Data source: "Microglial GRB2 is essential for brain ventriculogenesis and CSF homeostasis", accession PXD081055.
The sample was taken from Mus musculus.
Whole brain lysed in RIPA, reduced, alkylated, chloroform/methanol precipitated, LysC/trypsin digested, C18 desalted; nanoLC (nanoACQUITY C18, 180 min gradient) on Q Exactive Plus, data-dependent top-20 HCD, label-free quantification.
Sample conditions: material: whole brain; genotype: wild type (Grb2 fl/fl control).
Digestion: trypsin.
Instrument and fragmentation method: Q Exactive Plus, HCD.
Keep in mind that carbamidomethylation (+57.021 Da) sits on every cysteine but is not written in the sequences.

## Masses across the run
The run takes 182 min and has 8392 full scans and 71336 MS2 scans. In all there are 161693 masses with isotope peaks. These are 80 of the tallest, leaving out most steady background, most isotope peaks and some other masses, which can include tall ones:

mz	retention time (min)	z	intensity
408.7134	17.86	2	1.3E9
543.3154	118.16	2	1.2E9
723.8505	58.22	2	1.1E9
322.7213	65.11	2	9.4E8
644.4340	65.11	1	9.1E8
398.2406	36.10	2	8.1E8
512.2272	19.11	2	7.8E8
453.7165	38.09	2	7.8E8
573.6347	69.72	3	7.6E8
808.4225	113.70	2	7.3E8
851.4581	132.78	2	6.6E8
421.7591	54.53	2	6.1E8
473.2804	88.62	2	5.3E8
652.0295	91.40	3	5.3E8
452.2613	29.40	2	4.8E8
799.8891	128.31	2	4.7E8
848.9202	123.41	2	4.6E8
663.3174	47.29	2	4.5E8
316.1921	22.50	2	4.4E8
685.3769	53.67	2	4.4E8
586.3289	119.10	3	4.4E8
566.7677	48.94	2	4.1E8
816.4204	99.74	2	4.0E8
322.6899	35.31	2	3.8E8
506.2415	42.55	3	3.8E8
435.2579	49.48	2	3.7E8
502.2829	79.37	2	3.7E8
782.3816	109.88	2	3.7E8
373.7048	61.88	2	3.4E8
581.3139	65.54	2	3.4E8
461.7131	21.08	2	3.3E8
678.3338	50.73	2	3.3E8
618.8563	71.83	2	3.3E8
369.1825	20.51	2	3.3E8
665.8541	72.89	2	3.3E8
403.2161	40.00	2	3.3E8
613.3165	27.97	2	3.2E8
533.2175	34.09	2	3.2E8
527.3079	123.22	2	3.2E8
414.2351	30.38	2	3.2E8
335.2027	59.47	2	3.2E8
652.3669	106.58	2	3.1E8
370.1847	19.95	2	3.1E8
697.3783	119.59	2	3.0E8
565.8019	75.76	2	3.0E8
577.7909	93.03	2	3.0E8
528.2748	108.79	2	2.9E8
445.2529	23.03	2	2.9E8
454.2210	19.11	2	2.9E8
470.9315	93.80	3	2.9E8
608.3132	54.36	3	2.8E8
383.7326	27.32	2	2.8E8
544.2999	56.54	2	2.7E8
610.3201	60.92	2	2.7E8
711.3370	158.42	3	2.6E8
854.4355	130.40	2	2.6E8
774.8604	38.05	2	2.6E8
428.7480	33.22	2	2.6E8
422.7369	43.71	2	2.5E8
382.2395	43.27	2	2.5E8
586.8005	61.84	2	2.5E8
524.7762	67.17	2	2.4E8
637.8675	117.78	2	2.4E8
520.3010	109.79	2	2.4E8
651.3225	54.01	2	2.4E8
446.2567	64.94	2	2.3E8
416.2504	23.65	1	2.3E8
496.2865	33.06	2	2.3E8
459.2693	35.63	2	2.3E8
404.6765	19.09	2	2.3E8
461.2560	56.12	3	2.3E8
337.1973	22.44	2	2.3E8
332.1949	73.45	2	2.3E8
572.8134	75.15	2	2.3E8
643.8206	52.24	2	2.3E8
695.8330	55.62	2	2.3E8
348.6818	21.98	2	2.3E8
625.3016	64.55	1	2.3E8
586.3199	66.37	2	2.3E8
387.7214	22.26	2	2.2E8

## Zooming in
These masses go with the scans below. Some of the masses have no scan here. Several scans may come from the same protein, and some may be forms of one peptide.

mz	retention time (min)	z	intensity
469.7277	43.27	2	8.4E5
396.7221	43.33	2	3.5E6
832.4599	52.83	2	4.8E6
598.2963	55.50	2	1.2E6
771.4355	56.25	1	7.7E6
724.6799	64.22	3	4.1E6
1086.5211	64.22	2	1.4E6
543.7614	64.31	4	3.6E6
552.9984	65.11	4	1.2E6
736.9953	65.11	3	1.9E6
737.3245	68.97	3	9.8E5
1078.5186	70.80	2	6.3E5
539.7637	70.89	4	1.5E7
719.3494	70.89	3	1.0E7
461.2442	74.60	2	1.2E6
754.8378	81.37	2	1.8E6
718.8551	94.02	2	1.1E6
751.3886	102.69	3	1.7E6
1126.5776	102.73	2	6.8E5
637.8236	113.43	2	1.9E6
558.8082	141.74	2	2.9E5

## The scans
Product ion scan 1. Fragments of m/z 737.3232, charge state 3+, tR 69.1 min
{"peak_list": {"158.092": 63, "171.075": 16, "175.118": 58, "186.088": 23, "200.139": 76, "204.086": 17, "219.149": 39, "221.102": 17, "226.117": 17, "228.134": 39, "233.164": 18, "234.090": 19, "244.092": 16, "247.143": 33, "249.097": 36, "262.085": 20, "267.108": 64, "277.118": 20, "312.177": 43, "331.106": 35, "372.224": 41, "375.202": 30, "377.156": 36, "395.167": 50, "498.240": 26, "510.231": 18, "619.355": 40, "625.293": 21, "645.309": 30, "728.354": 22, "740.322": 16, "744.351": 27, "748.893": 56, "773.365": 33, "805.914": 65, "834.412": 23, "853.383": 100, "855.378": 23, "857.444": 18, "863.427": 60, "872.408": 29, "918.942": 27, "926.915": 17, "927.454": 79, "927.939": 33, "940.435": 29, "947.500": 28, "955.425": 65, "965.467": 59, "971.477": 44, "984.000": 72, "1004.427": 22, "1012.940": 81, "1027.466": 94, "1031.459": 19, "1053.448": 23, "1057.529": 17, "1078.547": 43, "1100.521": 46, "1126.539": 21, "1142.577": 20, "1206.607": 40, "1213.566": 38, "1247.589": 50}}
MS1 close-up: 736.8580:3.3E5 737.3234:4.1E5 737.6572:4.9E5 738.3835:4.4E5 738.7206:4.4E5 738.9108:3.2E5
Top hit: NAN[+0.9840]GFPYREEEEGAFGEHR
Posterior probability: 40%
Protein: Microtubule-associated protein 2 (Map2, P20357), if the peptide is right
Matched peaks: 158.092 -> a(2), 175.118 -> y(1), 186.088 -> b(2), 244.092 -> internal AN[+0.9840]G, 312.177 -> y(2), 498.240 -> y(4), 645.309 -> y(5), 773.365 -> y(7), 853.383 -> y(14)++, 926.915 -> y(15)++, 955.425 -> y(16)++, 1004.427 -> y(17)-NH3++, 1012.940 -> y(17)++, 1031.459 -> y(9)

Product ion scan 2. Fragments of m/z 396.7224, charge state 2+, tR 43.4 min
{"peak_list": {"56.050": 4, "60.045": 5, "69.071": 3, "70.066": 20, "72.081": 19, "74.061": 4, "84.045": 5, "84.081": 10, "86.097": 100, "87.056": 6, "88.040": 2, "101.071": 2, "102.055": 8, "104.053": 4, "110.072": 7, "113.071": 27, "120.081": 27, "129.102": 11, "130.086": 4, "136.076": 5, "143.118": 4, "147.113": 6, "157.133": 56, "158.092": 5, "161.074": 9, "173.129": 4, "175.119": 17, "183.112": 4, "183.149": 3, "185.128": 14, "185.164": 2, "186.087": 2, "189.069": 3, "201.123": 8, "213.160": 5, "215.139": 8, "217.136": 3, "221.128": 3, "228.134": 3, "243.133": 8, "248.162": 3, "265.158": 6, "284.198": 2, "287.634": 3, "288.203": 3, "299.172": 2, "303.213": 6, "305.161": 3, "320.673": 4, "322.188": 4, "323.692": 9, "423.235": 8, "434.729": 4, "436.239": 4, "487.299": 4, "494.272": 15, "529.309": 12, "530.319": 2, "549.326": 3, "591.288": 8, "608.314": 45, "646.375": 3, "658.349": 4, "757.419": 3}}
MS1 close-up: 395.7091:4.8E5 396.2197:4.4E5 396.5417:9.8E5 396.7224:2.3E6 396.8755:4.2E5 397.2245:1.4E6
Top hit: ALNATFR
Posterior probability: 99%
Protein: Sorting nexin-4 (Snx4, Q91YJ2)
Matched peaks: 74.061 -> immonium T, 86.097 -> immonium L/I, 87.056 -> immonium N, 120.081 -> immonium F, 157.133 -> a(2), 158.092 -> y(1)-NH3, 175.119 -> y(1), 185.128 -> b(2), 186.087 -> internal NA, 228.134 -> internal LN, 299.172 -> b(3), 305.161 -> y(2)-NH3, 322.188 -> y(2), 423.235 -> y(3), 494.272 -> y(4), 591.288 -> y(5)-NH3, 608.314 -> y(5)

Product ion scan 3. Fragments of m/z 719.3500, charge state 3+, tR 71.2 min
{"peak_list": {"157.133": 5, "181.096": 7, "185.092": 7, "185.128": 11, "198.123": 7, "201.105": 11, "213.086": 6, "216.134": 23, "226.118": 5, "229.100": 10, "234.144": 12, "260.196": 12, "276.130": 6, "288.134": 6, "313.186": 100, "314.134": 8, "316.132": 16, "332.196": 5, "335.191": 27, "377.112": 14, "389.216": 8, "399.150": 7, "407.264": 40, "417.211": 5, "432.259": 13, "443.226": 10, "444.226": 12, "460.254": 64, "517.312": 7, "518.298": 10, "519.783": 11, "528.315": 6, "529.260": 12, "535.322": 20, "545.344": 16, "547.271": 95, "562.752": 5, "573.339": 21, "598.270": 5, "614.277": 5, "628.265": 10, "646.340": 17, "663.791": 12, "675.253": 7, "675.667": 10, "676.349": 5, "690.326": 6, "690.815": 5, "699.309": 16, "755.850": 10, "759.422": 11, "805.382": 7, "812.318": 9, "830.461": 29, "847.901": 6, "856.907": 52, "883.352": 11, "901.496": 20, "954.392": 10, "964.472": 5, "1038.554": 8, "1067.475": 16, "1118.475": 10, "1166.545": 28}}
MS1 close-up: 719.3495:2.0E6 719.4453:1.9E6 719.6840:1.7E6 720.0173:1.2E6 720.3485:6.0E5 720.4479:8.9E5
Top hit: MPSKPGEDFEHAALVPDTSK
Posterior probability: 99%
Protein: Microtubule-associated protein 2 (Map2, P20357)
Matched peaks: 157.133 -> internal AL-CO, 185.092 -> internal PS, 185.128 -> internal AL, 201.105 -> a(2), 213.086 -> internal PD, 216.134 -> y(2)-H2O, 229.100 -> b(2), 234.144 -> y(2), 288.134 -> a(3), 313.186 -> internal PSK, 314.134 -> internal PDT, 316.132 -> b(3), 335.191 -> y(3), 399.150 -> internal PGED, 444.226 -> b(4), 519.783 -> y(10)++, 529.260 -> y(5)-H2O, 547.271 -> y(5), 646.340 -> y(6), 663.791 -> b(12)++, 675.667 -> y(19)+++, 699.309 -> b(13)++, 755.850 -> b(14)++, 759.422 -> y(7), 805.382 -> b(15)++, 830.461 -> y(8), 847.901 -> y(16)-H2O++, 856.907 -> y(16)++, 901.496 -> y(9), 964.472 -> y(18)++, 1038.554 -> y(10), 1118.475 -> b(10)

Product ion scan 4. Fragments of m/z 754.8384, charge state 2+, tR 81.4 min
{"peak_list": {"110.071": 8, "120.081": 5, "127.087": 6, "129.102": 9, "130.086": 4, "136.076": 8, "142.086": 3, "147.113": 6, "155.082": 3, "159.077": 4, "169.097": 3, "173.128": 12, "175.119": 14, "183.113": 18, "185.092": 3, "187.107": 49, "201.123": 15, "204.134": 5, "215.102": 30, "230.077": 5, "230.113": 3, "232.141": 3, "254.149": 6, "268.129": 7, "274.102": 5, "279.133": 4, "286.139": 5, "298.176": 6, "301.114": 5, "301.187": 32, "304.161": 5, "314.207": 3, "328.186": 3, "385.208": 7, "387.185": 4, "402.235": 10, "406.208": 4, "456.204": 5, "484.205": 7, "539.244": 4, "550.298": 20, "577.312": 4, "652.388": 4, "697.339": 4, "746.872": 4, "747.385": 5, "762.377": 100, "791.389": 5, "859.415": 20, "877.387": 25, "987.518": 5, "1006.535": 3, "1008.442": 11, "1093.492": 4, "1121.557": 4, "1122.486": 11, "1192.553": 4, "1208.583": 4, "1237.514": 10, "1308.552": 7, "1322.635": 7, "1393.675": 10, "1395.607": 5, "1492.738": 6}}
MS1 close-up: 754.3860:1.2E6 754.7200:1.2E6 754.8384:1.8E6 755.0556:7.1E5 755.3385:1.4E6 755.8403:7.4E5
Top hit: LSADNMDPDFVER
Posterior probability: 99%
Protein: Sorting nexin-4 (Snx4, Q91YJ2)
Matched peaks: 120.081 -> immonium F, 159.077 -> internal SA, 173.128 -> a(2), 175.119 -> y(1), 183.113 -> b(2)-H2O, 201.123 -> b(2), 230.077 -> internal DN, 254.149 -> b(3)-H2O, 274.102 -> internal SAD, 301.114 -> internal ADN, 304.161 -> y(2), 387.185 -> b(4), 484.205 -> b(5)-NH3, 550.298 -> y(4), 762.377 -> y(6), 1008.442 -> y(8), 1122.486 -> y(9), 1237.514 -> y(10), 1308.552 -> y(11)

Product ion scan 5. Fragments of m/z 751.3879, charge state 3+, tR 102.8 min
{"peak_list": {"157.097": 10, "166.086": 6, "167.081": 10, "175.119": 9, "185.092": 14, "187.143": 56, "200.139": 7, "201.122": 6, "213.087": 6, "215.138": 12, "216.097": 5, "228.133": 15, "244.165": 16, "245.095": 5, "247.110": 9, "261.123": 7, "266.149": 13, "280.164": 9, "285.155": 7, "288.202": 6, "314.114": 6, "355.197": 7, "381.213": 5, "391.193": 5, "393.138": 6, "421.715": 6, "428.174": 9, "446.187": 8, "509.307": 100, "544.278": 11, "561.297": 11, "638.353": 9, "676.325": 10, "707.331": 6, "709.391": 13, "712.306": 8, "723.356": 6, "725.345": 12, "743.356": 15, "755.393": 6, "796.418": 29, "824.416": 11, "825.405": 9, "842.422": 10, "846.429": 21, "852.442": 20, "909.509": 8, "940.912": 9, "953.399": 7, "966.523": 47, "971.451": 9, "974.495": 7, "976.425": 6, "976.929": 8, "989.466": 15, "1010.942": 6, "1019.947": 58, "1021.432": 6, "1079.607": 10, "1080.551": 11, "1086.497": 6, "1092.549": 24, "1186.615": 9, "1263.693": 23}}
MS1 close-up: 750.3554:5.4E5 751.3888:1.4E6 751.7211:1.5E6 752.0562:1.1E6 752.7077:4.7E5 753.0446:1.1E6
Top hit: QSTEPSIVM[+15.9949]PSIGLSAEPPAPK
Posterior probability: 99%
Protein: Microtubule-associated protein 2 (Map2, P20357)
Matched peaks: 157.097 -> internal PS-CO, 167.081 -> internal PS-H2O, 185.092 -> internal PS, 201.122 -> internal SI, 216.097 -> b(2), 244.165 -> y(2), 245.095 -> internal M[+15.9949]P, 247.110 -> internal VM[+15.9949], 266.149 -> internal PPA, 355.197 -> y(7)++, 428.174 -> b(4)-H2O, 446.187 -> b(4), 509.307 -> y(5), 544.278 -> internal PSIVM[+15.9949], 638.353 -> y(6), 709.391 -> y(7), 725.345 -> b(7)-H2O, 743.356 -> b(7), 796.418 -> y(8), 824.416 -> b(8)-H2O, 825.405 -> b(8)-NH3, 842.422 -> b(8), 909.509 -> y(9), 966.523 -> y(10), 971.451 -> b(9)-H2O, 989.466 -> b(9), 1079.607 -> y(11), 1263.693 -> y(13)

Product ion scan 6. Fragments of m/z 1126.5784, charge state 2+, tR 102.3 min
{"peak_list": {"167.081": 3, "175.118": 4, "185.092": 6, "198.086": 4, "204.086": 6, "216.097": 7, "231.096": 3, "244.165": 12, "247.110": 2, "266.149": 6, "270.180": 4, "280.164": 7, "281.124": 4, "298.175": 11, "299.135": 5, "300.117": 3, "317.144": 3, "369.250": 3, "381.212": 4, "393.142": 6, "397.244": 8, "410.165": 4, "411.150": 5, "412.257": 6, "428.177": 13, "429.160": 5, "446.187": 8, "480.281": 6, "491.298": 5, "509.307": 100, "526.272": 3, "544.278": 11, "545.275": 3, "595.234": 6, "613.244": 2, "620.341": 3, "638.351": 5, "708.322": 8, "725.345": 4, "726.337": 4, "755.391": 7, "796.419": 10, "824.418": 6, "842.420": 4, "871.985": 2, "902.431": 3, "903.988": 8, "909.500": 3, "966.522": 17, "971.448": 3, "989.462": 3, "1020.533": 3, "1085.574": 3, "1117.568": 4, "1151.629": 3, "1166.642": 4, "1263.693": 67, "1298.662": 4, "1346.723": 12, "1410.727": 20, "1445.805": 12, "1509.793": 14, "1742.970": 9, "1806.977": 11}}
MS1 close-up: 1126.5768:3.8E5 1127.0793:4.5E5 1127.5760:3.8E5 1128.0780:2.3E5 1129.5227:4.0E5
The same neutral mass as scan 5, in a different charge state. Shared peaks include scan 5's b(9), y(2), y(5), y(6), y(8), y(9), y(10) and y(13).
Top hit: QSTEPSIVM[+15.9949]PSIGLSAEPPAPK
Posterior probability: 99%
Protein: Microtubule-associated protein 2 (Map2, P20357)
Matched peaks: 167.081 -> internal PS-H2O, 185.092 -> internal PS, 198.086 -> b(2)-H2O, 216.097 -> b(2), 231.096 -> internal TE, 244.165 -> y(2), 247.110 -> internal VM[+15.9949], 266.149 -> internal PPA, 298.175 -> y(3)-NH3, 299.135 -> b(3)-H2O, 300.117 -> b(3)-NH3, 317.144 -> b(3), 397.244 -> internal PSIV, 412.257 -> y(4), 428.177 -> b(4)-H2O, 429.160 -> b(4)-NH3, 446.187 -> b(4), 509.307 -> y(5), 544.278 -> internal PSIVM[+15.9949], 613.244 -> b(6)-NH3, 620.341 -> y(6)-H2O, 638.351 -> y(6), 725.345 -> b(7)-H2O, 726.337 -> b(7)-NH3, 755.391 -> y(15)++, 796.419 -> y(8), 824.418 -> b(8)-H2O, 842.420 -> b(8), 871.985 -> y(18)-CH4SO++, 903.988 -> y(18)++, 909.500 -> y(9), 966.522 -> y(10), 971.448 -> b(9)-H2O, 989.462 -> b(9), 1117.568 -> precursor-H2O++, 1166.642 -> y(12), 1263.693 -> y(13), 1346.723 -> y(14)-CH4SO, 1410.727 -> y(14), 1445.805 -> y(15)-CH4SO, 1509.793 -> y(15), 1742.970 -> y(18)-CH4SO, 1806.977 -> y(18)

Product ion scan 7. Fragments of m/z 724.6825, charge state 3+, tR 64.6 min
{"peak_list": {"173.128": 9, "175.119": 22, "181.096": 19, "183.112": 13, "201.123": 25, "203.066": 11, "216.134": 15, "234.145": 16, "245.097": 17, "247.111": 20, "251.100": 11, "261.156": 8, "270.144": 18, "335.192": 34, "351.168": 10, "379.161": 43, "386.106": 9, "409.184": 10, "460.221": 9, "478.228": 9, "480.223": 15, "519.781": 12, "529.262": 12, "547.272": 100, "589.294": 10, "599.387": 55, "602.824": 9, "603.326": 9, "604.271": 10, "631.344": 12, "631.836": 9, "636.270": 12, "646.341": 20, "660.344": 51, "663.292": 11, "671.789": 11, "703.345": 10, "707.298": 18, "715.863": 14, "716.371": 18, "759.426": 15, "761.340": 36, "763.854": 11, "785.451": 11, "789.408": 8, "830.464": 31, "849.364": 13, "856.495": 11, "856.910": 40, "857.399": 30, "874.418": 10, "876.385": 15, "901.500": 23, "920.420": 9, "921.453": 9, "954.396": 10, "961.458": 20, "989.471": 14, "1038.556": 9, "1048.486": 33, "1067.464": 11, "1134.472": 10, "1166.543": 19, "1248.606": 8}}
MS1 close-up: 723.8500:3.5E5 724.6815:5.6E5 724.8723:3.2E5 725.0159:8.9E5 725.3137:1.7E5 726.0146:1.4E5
Relative to scan 3, the neutral mass is about 16.00 Da heavier. Recurring here: that scan's y(5), y(6), y(7), y(8), y(9), y(10), y(10)++ and y(16)++. Shifted by that mass, divided by the ion's charge: scan 3's b(2) to 245.097, b(4) to 460.221, b(10) to 1134.472, b(12)++ to 671.789, b(13)++ to 707.298.
Top hit: M[+15.9949]PSKPGEDFEHAALVPDTSK
Posterior probability: 99%
Protein: Microtubule-associated protein 2 (Map2, P20357)
Matched peaks: 181.096 -> b(2)-CH4SO, 216.134 -> y(2)-H2O, 234.145 -> y(2), 245.097 -> b(2), 335.192 -> y(3), 409.184 -> internal EHAA, 460.221 -> b(4), 519.781 -> y(10)++, 529.262 -> y(5)-H2O, 547.272 -> y(5), 636.270 -> b(11)++, 646.341 -> y(6), 671.789 -> b(12)++, 703.345 -> precursor-CH4SO+++, 707.298 -> b(13)++, 759.426 -> y(7), 763.854 -> b(14)++, 830.464 -> y(8), 856.910 -> y(16)++, 901.500 -> y(9), 1038.556 -> y(10), 1134.472 -> b(10)

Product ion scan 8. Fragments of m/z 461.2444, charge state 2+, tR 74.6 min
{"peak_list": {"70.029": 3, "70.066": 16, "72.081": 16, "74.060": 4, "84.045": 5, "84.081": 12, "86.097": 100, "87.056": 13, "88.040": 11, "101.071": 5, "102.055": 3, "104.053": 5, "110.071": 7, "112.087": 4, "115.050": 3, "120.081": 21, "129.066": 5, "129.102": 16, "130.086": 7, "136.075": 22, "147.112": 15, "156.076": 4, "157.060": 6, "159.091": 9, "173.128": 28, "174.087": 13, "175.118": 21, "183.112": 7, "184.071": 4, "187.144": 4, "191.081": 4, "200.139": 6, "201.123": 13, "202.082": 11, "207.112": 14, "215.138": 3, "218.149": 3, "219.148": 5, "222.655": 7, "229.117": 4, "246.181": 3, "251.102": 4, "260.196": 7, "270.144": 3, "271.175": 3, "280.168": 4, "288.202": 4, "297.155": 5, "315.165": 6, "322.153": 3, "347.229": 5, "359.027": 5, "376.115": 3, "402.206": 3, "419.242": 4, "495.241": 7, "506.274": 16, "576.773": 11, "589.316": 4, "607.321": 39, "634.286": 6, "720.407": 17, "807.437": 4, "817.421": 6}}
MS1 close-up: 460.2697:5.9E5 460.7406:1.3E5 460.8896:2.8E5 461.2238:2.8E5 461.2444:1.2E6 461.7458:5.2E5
Top hit: NSLTSMLR
Posterior probability: 99%
Protein: P2Y purinoceptor 12 (P2ry12, Q9CPV9)
Matched peaks: 74.060 -> immonium T, 86.097 -> immonium L/I, 87.056 -> a(1), 104.053 -> immonium M, 112.087 -> immonium R-NH3, 173.128 -> internal SL-CO, 174.087 -> a(2), 175.118 -> y(1), 183.112 -> internal SL-H2O, 184.071 -> b(2)-H2O, 187.144 -> internal LT-CO, 201.123 -> internal SL, 202.082 -> b(2), 215.138 -> internal LT, 271.175 -> y(2)-NH3, 288.202 -> y(2), 297.155 -> b(3)-H2O, 315.165 -> b(3), 419.242 -> y(3), 506.274 -> y(4), 589.316 -> y(5)-H2O, 607.321 -> y(5), 634.286 -> b(6), 720.407 -> y(6), 807.437 -> y(7)

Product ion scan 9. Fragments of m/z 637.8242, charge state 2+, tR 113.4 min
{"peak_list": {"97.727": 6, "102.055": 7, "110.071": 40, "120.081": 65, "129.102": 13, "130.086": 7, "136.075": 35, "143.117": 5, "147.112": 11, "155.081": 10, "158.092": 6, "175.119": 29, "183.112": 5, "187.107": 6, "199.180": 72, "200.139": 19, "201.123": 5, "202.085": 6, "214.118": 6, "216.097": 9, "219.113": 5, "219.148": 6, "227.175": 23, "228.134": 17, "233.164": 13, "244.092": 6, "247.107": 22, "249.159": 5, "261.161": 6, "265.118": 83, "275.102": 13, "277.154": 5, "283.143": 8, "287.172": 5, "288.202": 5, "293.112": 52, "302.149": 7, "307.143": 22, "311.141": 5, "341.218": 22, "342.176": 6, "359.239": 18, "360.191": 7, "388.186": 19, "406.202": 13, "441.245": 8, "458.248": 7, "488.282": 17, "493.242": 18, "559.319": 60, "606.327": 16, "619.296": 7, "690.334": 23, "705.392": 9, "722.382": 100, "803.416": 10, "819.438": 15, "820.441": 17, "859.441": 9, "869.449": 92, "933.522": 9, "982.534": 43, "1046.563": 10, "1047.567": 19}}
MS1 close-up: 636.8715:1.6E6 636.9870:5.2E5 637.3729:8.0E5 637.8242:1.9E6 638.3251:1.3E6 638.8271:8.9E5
Top hit: EYLFYAEALR
Posterior probability: 99%
Protein: Sorting nexin-4 (Snx4, Q91YJ2)
Matched peaks: 102.055 -> a(1), 120.081 -> immonium F, 136.075 -> immonium Y, 158.092 -> y(1)-NH3, 175.119 -> y(1), 233.164 -> internal LF-CO, 249.159 -> internal YL-CO, 261.161 -> internal LF, 265.118 -> a(2), 275.102 -> b(2)-H2O, 277.154 -> internal YL, 283.143 -> internal FY-CO, 288.202 -> y(2), 293.112 -> b(2), 311.141 -> internal FY, 359.239 -> y(3), 388.186 -> b(3)-H2O, 488.282 -> y(4), 559.319 -> y(5), 722.382 -> y(6), 869.449 -> y(7), 982.534 -> y(8)
Apparently also in the isolation window: LININVLSVCK, charge 2, m/z 636.87; its peaks: 147.112 -> y(1), 227.175 -> b(2), 307.143 -> y(2), 341.218 -> b(3), 493.242 -> y(4), 606.327 -> y(5), 705.392 -> y(6), 819.438 -> y(7), 1046.563 -> y(9)

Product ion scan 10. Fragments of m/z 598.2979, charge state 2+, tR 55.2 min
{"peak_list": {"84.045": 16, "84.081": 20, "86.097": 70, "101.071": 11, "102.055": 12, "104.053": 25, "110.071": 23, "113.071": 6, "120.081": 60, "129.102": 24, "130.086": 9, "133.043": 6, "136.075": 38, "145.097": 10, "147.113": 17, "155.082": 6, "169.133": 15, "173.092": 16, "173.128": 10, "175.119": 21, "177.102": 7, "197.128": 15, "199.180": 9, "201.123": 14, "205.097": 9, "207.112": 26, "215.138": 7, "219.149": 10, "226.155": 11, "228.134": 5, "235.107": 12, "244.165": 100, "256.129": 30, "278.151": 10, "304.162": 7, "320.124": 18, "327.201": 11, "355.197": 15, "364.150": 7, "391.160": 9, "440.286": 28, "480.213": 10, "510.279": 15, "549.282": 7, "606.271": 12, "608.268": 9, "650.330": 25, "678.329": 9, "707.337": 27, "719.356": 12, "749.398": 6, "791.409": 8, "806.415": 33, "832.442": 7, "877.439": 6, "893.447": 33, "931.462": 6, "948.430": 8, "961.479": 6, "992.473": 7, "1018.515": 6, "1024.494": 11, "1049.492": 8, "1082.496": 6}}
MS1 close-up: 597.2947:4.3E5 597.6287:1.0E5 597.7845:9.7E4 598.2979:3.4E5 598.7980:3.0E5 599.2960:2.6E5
Top hit: ISGM[+15.9949]IDLDTSK
Posterior probability: 85%
Other contenders: AYEILSNEEK (prob. 5%)
Another sequence also explains some of the peaks.
Protein: Oxysterol-binding protein-related protein 2 (Osbpl2, Q8BX94)
Matched peaks for the first candidate: 84.081 -> immonium K-NH3, 86.097 -> immonium L/I, 104.053 -> immonium M, 129.102 -> y(1)-H2O, 130.086 -> y(1)-NH3, 147.113 -> y(1), 173.128 -> a(2), 201.123 -> b(2), 678.329 -> y(6), 791.409 -> y(7), 1049.492 -> b(10), 1082.496 -> y(10)

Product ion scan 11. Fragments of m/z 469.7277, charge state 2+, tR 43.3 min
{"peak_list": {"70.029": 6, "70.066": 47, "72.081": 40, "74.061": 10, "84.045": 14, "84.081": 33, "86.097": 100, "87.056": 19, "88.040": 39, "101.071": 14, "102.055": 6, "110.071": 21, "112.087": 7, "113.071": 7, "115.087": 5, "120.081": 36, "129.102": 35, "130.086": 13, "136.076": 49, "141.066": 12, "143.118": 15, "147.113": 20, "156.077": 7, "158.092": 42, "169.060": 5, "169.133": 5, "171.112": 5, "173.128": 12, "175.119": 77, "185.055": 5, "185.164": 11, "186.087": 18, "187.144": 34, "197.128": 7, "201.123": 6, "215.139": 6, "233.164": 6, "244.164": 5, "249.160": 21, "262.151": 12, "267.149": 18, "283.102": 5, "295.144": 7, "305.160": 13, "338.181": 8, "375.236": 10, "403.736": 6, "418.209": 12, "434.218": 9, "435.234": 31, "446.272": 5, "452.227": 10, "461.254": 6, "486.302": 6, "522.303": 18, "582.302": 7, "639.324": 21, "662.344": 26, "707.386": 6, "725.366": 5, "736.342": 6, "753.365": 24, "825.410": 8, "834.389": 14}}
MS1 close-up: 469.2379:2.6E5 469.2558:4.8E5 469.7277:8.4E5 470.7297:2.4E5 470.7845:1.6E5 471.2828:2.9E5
Top hit: NANGFPYR
Posterior probability: 99%
Protein: Microtubule-associated protein 2 (Map2, P20357)
Matched peaks: 70.066 -> immonium P, 87.056 -> a(1), 112.087 -> immonium R-NH3, 120.081 -> immonium F, 136.076 -> immonium Y, 158.092 -> a(2), 169.060 -> b(2)-NH3, 175.119 -> y(1), 186.087 -> b(2), 283.102 -> b(3)-NH3, 338.181 -> y(2), 418.209 -> y(3)-NH3, 435.234 -> y(3), 582.302 -> y(4), 639.324 -> y(5), 736.342 -> y(6)-NH3, 753.365 -> y(6)

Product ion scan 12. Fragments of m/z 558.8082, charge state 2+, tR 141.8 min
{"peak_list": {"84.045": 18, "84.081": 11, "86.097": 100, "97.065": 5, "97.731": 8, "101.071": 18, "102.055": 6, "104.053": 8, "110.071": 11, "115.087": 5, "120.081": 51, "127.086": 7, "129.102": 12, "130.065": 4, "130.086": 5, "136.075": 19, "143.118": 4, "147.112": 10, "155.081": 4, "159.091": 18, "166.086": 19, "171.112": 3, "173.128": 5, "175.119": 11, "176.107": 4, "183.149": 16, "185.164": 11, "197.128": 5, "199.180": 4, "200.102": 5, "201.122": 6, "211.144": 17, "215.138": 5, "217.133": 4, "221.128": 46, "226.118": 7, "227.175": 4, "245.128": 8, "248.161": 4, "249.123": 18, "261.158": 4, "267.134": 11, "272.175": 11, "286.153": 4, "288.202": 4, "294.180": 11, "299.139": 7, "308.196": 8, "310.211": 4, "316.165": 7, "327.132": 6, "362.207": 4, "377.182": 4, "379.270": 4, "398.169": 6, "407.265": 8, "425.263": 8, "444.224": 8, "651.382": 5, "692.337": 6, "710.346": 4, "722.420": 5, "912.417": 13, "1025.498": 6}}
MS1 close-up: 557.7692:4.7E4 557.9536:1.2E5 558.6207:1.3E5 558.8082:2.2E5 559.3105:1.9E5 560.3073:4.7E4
Top hit: LPPVPFAQTF
Posterior probability: 99%
Protein: Microtubule-associated protein 2 (Map2, P20357)
Matched peaks: 84.045 -> immonium Q-NH3, 86.097 -> immonium L/I, 101.071 -> immonium Q, 120.081 -> immonium F, 166.086 -> y(1), 183.149 -> a(2), 197.128 -> internal PV, 200.102 -> internal AQ, 211.144 -> b(2), 217.133 -> internal PF-CO, 245.128 -> internal PF, 249.123 -> y(2)-H2O, 267.134 -> y(2), 294.180 -> internal PPV, 308.196 -> b(3), 316.165 -> internal PFA, 377.182 -> y(3)-H2O, 379.270 -> a(4), 407.265 -> b(4), 444.224 -> internal PFAQ, 651.382 -> b(6), 692.337 -> y(6)-H2O, 710.346 -> y(6), 722.420 -> b(7)

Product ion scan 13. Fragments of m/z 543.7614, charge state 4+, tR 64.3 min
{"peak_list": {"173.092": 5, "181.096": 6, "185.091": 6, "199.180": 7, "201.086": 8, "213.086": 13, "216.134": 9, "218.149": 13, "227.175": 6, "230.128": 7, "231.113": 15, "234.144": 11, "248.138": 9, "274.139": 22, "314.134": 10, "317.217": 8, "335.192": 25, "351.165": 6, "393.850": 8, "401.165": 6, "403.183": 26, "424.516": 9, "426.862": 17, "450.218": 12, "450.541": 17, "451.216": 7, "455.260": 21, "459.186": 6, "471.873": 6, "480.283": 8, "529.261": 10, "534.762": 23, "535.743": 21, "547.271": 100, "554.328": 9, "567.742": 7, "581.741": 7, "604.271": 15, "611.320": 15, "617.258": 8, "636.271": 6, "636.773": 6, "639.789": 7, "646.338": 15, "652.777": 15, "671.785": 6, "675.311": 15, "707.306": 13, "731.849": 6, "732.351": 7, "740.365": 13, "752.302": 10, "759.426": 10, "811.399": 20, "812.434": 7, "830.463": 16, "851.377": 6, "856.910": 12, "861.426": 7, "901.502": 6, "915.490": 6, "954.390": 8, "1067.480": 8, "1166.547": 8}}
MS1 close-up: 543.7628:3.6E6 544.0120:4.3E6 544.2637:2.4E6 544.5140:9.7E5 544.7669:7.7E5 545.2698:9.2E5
The same neutral mass as scan 7, in a different charge state and at about the same time. The peaks in common include that scan's y(2), y(3), y(5), y(6), y(7), y(8), y(9) and y(16)++.
Top hit: M[+15.9949]PSKPGEDFEHAALVPDTSK
Posterior probability: 99%
Protein: Microtubule-associated protein 2 (Map2, P20357)
Matched peaks: 181.096 -> b(2)-CH4SO, 216.134 -> y(2)-H2O, 234.144 -> y(2), 274.139 -> y(5)++, 314.134 -> internal PDT, 335.192 -> y(3), 401.165 -> internal PDTS, 424.516 -> b(11)+++, 450.218 -> y(4), 471.873 -> b(13)+++, 529.261 -> y(5)-H2O, 547.271 -> y(5), 567.742 -> b(10)++, 636.271 -> b(11)++, 636.773 -> b(11)++ iso1, 646.338 -> y(6), 671.785 -> b(12)++, 707.306 -> b(13)++, 759.426 -> y(7), 830.463 -> y(8), 856.910 -> y(16)++, 901.502 -> y(9)
Apparently also in the isolation window: QFAEMYVAK, charge 2, m/z 543.77; its peaks: 218.149 -> y(2), 317.217 -> y(3), 480.283 -> y(4), 611.320 -> y(5), 740.365 -> y(6), 811.399 -> y(7)

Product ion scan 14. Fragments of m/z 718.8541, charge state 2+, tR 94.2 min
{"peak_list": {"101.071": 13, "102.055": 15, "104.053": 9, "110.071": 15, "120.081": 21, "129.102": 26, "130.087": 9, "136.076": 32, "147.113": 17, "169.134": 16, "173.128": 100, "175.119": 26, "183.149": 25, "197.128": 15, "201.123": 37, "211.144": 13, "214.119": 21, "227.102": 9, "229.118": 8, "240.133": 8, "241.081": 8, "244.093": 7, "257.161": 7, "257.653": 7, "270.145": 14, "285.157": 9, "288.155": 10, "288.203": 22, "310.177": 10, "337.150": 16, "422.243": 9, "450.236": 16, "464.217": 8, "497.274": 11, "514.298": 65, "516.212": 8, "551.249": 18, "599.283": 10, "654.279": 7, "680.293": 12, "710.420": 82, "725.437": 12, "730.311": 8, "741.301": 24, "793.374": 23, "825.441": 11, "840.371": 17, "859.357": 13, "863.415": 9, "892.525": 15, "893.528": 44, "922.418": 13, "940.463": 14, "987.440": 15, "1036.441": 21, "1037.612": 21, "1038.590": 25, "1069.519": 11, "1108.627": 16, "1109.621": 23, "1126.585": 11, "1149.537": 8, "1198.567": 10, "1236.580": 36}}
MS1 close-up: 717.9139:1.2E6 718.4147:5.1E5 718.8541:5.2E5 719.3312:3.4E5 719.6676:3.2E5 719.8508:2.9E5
Top hit: TVSLNELESGMEK
Posterior probability: 99%
Protein: Oxysterol-binding protein-related protein 2 (Osbpl2, Q8BX94)
Matched peaks: 102.055 -> immonium E, 104.053 -> immonium M, 129.102 -> y(1)-H2O, 130.087 -> y(1)-NH3, 147.113 -> y(1), 173.128 -> a(2), 201.123 -> b(2), 270.145 -> b(3)-H2O, 288.155 -> b(3), 464.217 -> y(4), 497.274 -> b(5)-H2O, 551.249 -> y(5), 680.293 -> y(6), 793.374 -> y(7), 922.418 -> y(8), 1149.537 -> y(10), 1236.580 -> y(11)

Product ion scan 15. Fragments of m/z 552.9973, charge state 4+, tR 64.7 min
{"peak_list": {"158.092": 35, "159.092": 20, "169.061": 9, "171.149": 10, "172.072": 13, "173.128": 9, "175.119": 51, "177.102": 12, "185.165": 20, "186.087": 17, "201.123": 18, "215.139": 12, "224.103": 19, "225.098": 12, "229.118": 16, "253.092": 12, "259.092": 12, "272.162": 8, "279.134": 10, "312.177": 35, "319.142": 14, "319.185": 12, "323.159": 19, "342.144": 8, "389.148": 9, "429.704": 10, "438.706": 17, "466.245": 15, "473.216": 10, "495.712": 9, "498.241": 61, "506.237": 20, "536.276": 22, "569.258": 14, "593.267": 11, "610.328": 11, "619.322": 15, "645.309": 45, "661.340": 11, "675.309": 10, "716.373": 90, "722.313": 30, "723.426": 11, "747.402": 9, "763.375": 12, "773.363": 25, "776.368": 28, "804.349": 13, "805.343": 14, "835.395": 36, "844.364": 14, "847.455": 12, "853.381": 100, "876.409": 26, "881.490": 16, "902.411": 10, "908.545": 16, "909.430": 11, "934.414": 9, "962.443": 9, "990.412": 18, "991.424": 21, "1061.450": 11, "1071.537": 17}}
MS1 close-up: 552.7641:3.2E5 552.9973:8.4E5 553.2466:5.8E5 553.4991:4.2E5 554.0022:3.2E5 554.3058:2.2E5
Top hit: NANGFPYREEEEGAFGEHR
Posterior probability: 90%
Protein: Microtubule-associated protein 2 (Map2, P20357)
Matched peaks: 158.092 -> a(2), 169.061 -> b(2)-NH3, 175.119 -> y(1), 186.087 -> b(2), 312.177 -> y(2), 319.142 -> internal NGF, 323.159 -> y(5)++, 498.241 -> y(4), 569.258 -> y(14)+++, 645.309 -> y(5), 675.309 -> internal PYREE, 773.363 -> y(7), 804.349 -> internal PYREEE, 853.381 -> y(14)++, 902.411 -> y(8)

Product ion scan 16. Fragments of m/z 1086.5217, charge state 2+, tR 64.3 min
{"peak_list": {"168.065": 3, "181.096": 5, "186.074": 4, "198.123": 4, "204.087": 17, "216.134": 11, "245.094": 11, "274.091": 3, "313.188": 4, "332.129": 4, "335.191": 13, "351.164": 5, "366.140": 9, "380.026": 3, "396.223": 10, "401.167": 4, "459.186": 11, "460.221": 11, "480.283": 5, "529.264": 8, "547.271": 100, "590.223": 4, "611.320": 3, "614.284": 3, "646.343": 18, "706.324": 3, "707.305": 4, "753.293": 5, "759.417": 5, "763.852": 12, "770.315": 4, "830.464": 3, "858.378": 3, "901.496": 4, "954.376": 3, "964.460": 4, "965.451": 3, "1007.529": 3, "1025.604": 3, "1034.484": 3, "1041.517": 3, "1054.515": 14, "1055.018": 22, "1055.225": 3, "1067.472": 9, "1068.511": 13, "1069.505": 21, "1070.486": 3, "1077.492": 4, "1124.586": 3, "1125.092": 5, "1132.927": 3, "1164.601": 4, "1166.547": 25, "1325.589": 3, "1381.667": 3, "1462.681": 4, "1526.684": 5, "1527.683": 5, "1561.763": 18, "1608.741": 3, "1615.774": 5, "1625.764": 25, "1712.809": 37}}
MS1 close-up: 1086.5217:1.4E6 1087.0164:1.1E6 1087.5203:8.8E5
The same neutral mass as scan 7, in a different charge state and at about the same time. The peaks in common include scan 7's b(13)++, b(14)++, y(3), y(5), y(6), y(7), y(8) and y(9).
Top hit: M[+15.9949]PSKPGEDFEHAALVPDTSK
Posterior probability: 99%
Protein: Microtubule-associated protein 2 (Map2, P20357)
Matched peaks: 181.096 -> b(2)-CH4SO, 216.134 -> y(2)-H2O, 245.094 -> b(2), 313.188 -> internal PSK, 332.129 -> b(3), 335.191 -> y(3), 396.223 -> b(4)-CH4SO, 401.167 -> internal PDTS, 460.221 -> b(4), 529.264 -> y(5)-H2O, 547.271 -> y(5), 646.343 -> y(6), 707.305 -> b(13)++, 759.417 -> y(7), 763.852 -> b(14)++, 830.464 -> y(8), 858.378 -> b(8), 901.496 -> y(9), 964.460 -> y(18)++, 1054.515 -> precursor-CH4SO++, 1055.018 -> precursor-CH4SO++ iso1, 1077.492 -> precursor-H2O++, 1526.684 -> b(14), 1527.683 -> b(14) iso1, 1561.763 -> b(15)-CH4SO, 1608.741 -> b(15)-NH3, 1615.774 -> y(15), 1625.764 -> b(15), 1712.809 -> y(16)

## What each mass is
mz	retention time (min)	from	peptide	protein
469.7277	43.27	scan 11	NANGFPYR	Map2
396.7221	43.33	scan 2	ALNATFR	Snx4
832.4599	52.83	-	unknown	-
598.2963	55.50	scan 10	ISGM[+15.9949]IDLDTSK	Osbpl2
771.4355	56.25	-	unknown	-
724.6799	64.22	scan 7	M[+15.9949]PSKPGEDFEHAALVPDTSK	Map2
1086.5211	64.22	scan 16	M[+15.9949]PSKPGEDFEHAALVPDTSK	Map2
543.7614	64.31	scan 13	M[+15.9949]PSKPGEDFEHAALVPDTSK	Map2
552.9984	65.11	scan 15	NANGFPYREEEEGAFGEHR	Map2
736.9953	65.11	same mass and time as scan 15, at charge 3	NANGFPYREEEEGAFGEHR	Map2
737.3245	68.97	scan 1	NAN[+0.9840]GFPYREEEEGAFGEHR (only a guess)	Map2, if the peptide is right
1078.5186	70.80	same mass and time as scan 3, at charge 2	MPSKPGEDFEHAALVPDTSK	Map2
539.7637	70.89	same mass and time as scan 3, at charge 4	MPSKPGEDFEHAALVPDTSK	Map2
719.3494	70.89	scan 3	MPSKPGEDFEHAALVPDTSK	Map2
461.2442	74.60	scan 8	NSLTSMLR	P2ry12
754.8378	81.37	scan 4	LSADNMDPDFVER	Snx4
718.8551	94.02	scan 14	TVSLNELESGMEK	Osbpl2
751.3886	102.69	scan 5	QSTEPSIVM[+15.9949]PSIGLSAEPPAPK	Map2
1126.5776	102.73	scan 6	QSTEPSIVM[+15.9949]PSIGLSAEPPAPK	Map2
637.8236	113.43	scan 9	EYLFYAEALR	Snx4
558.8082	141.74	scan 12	LPPVPFAQTF	Map2

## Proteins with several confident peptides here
- Scans 2, 4 and 9: 3 peptides of Sorting nexin-4 (Snx4, Q91YJ2). These scans cover residues 141-153, 206-212 and 306-315 of its 450 residues.
- Scans 3, 5, 6, 7, 11, 12, 13, 15 and 16: 5 peptides of Microtubule-associated protein 2 (Map2, P20357). These scans cover residues 44-62, 184-203, 219-228 and 237-258 of its 1828 residues. Scan 1 may belong here too.
- Scans 10 and 14: 2 peptides of Oxysterol-binding protein-related protein 2 (Osbpl2, Q8BX94). These scans cover residues 30-40 and 387-399 of its 484 residues.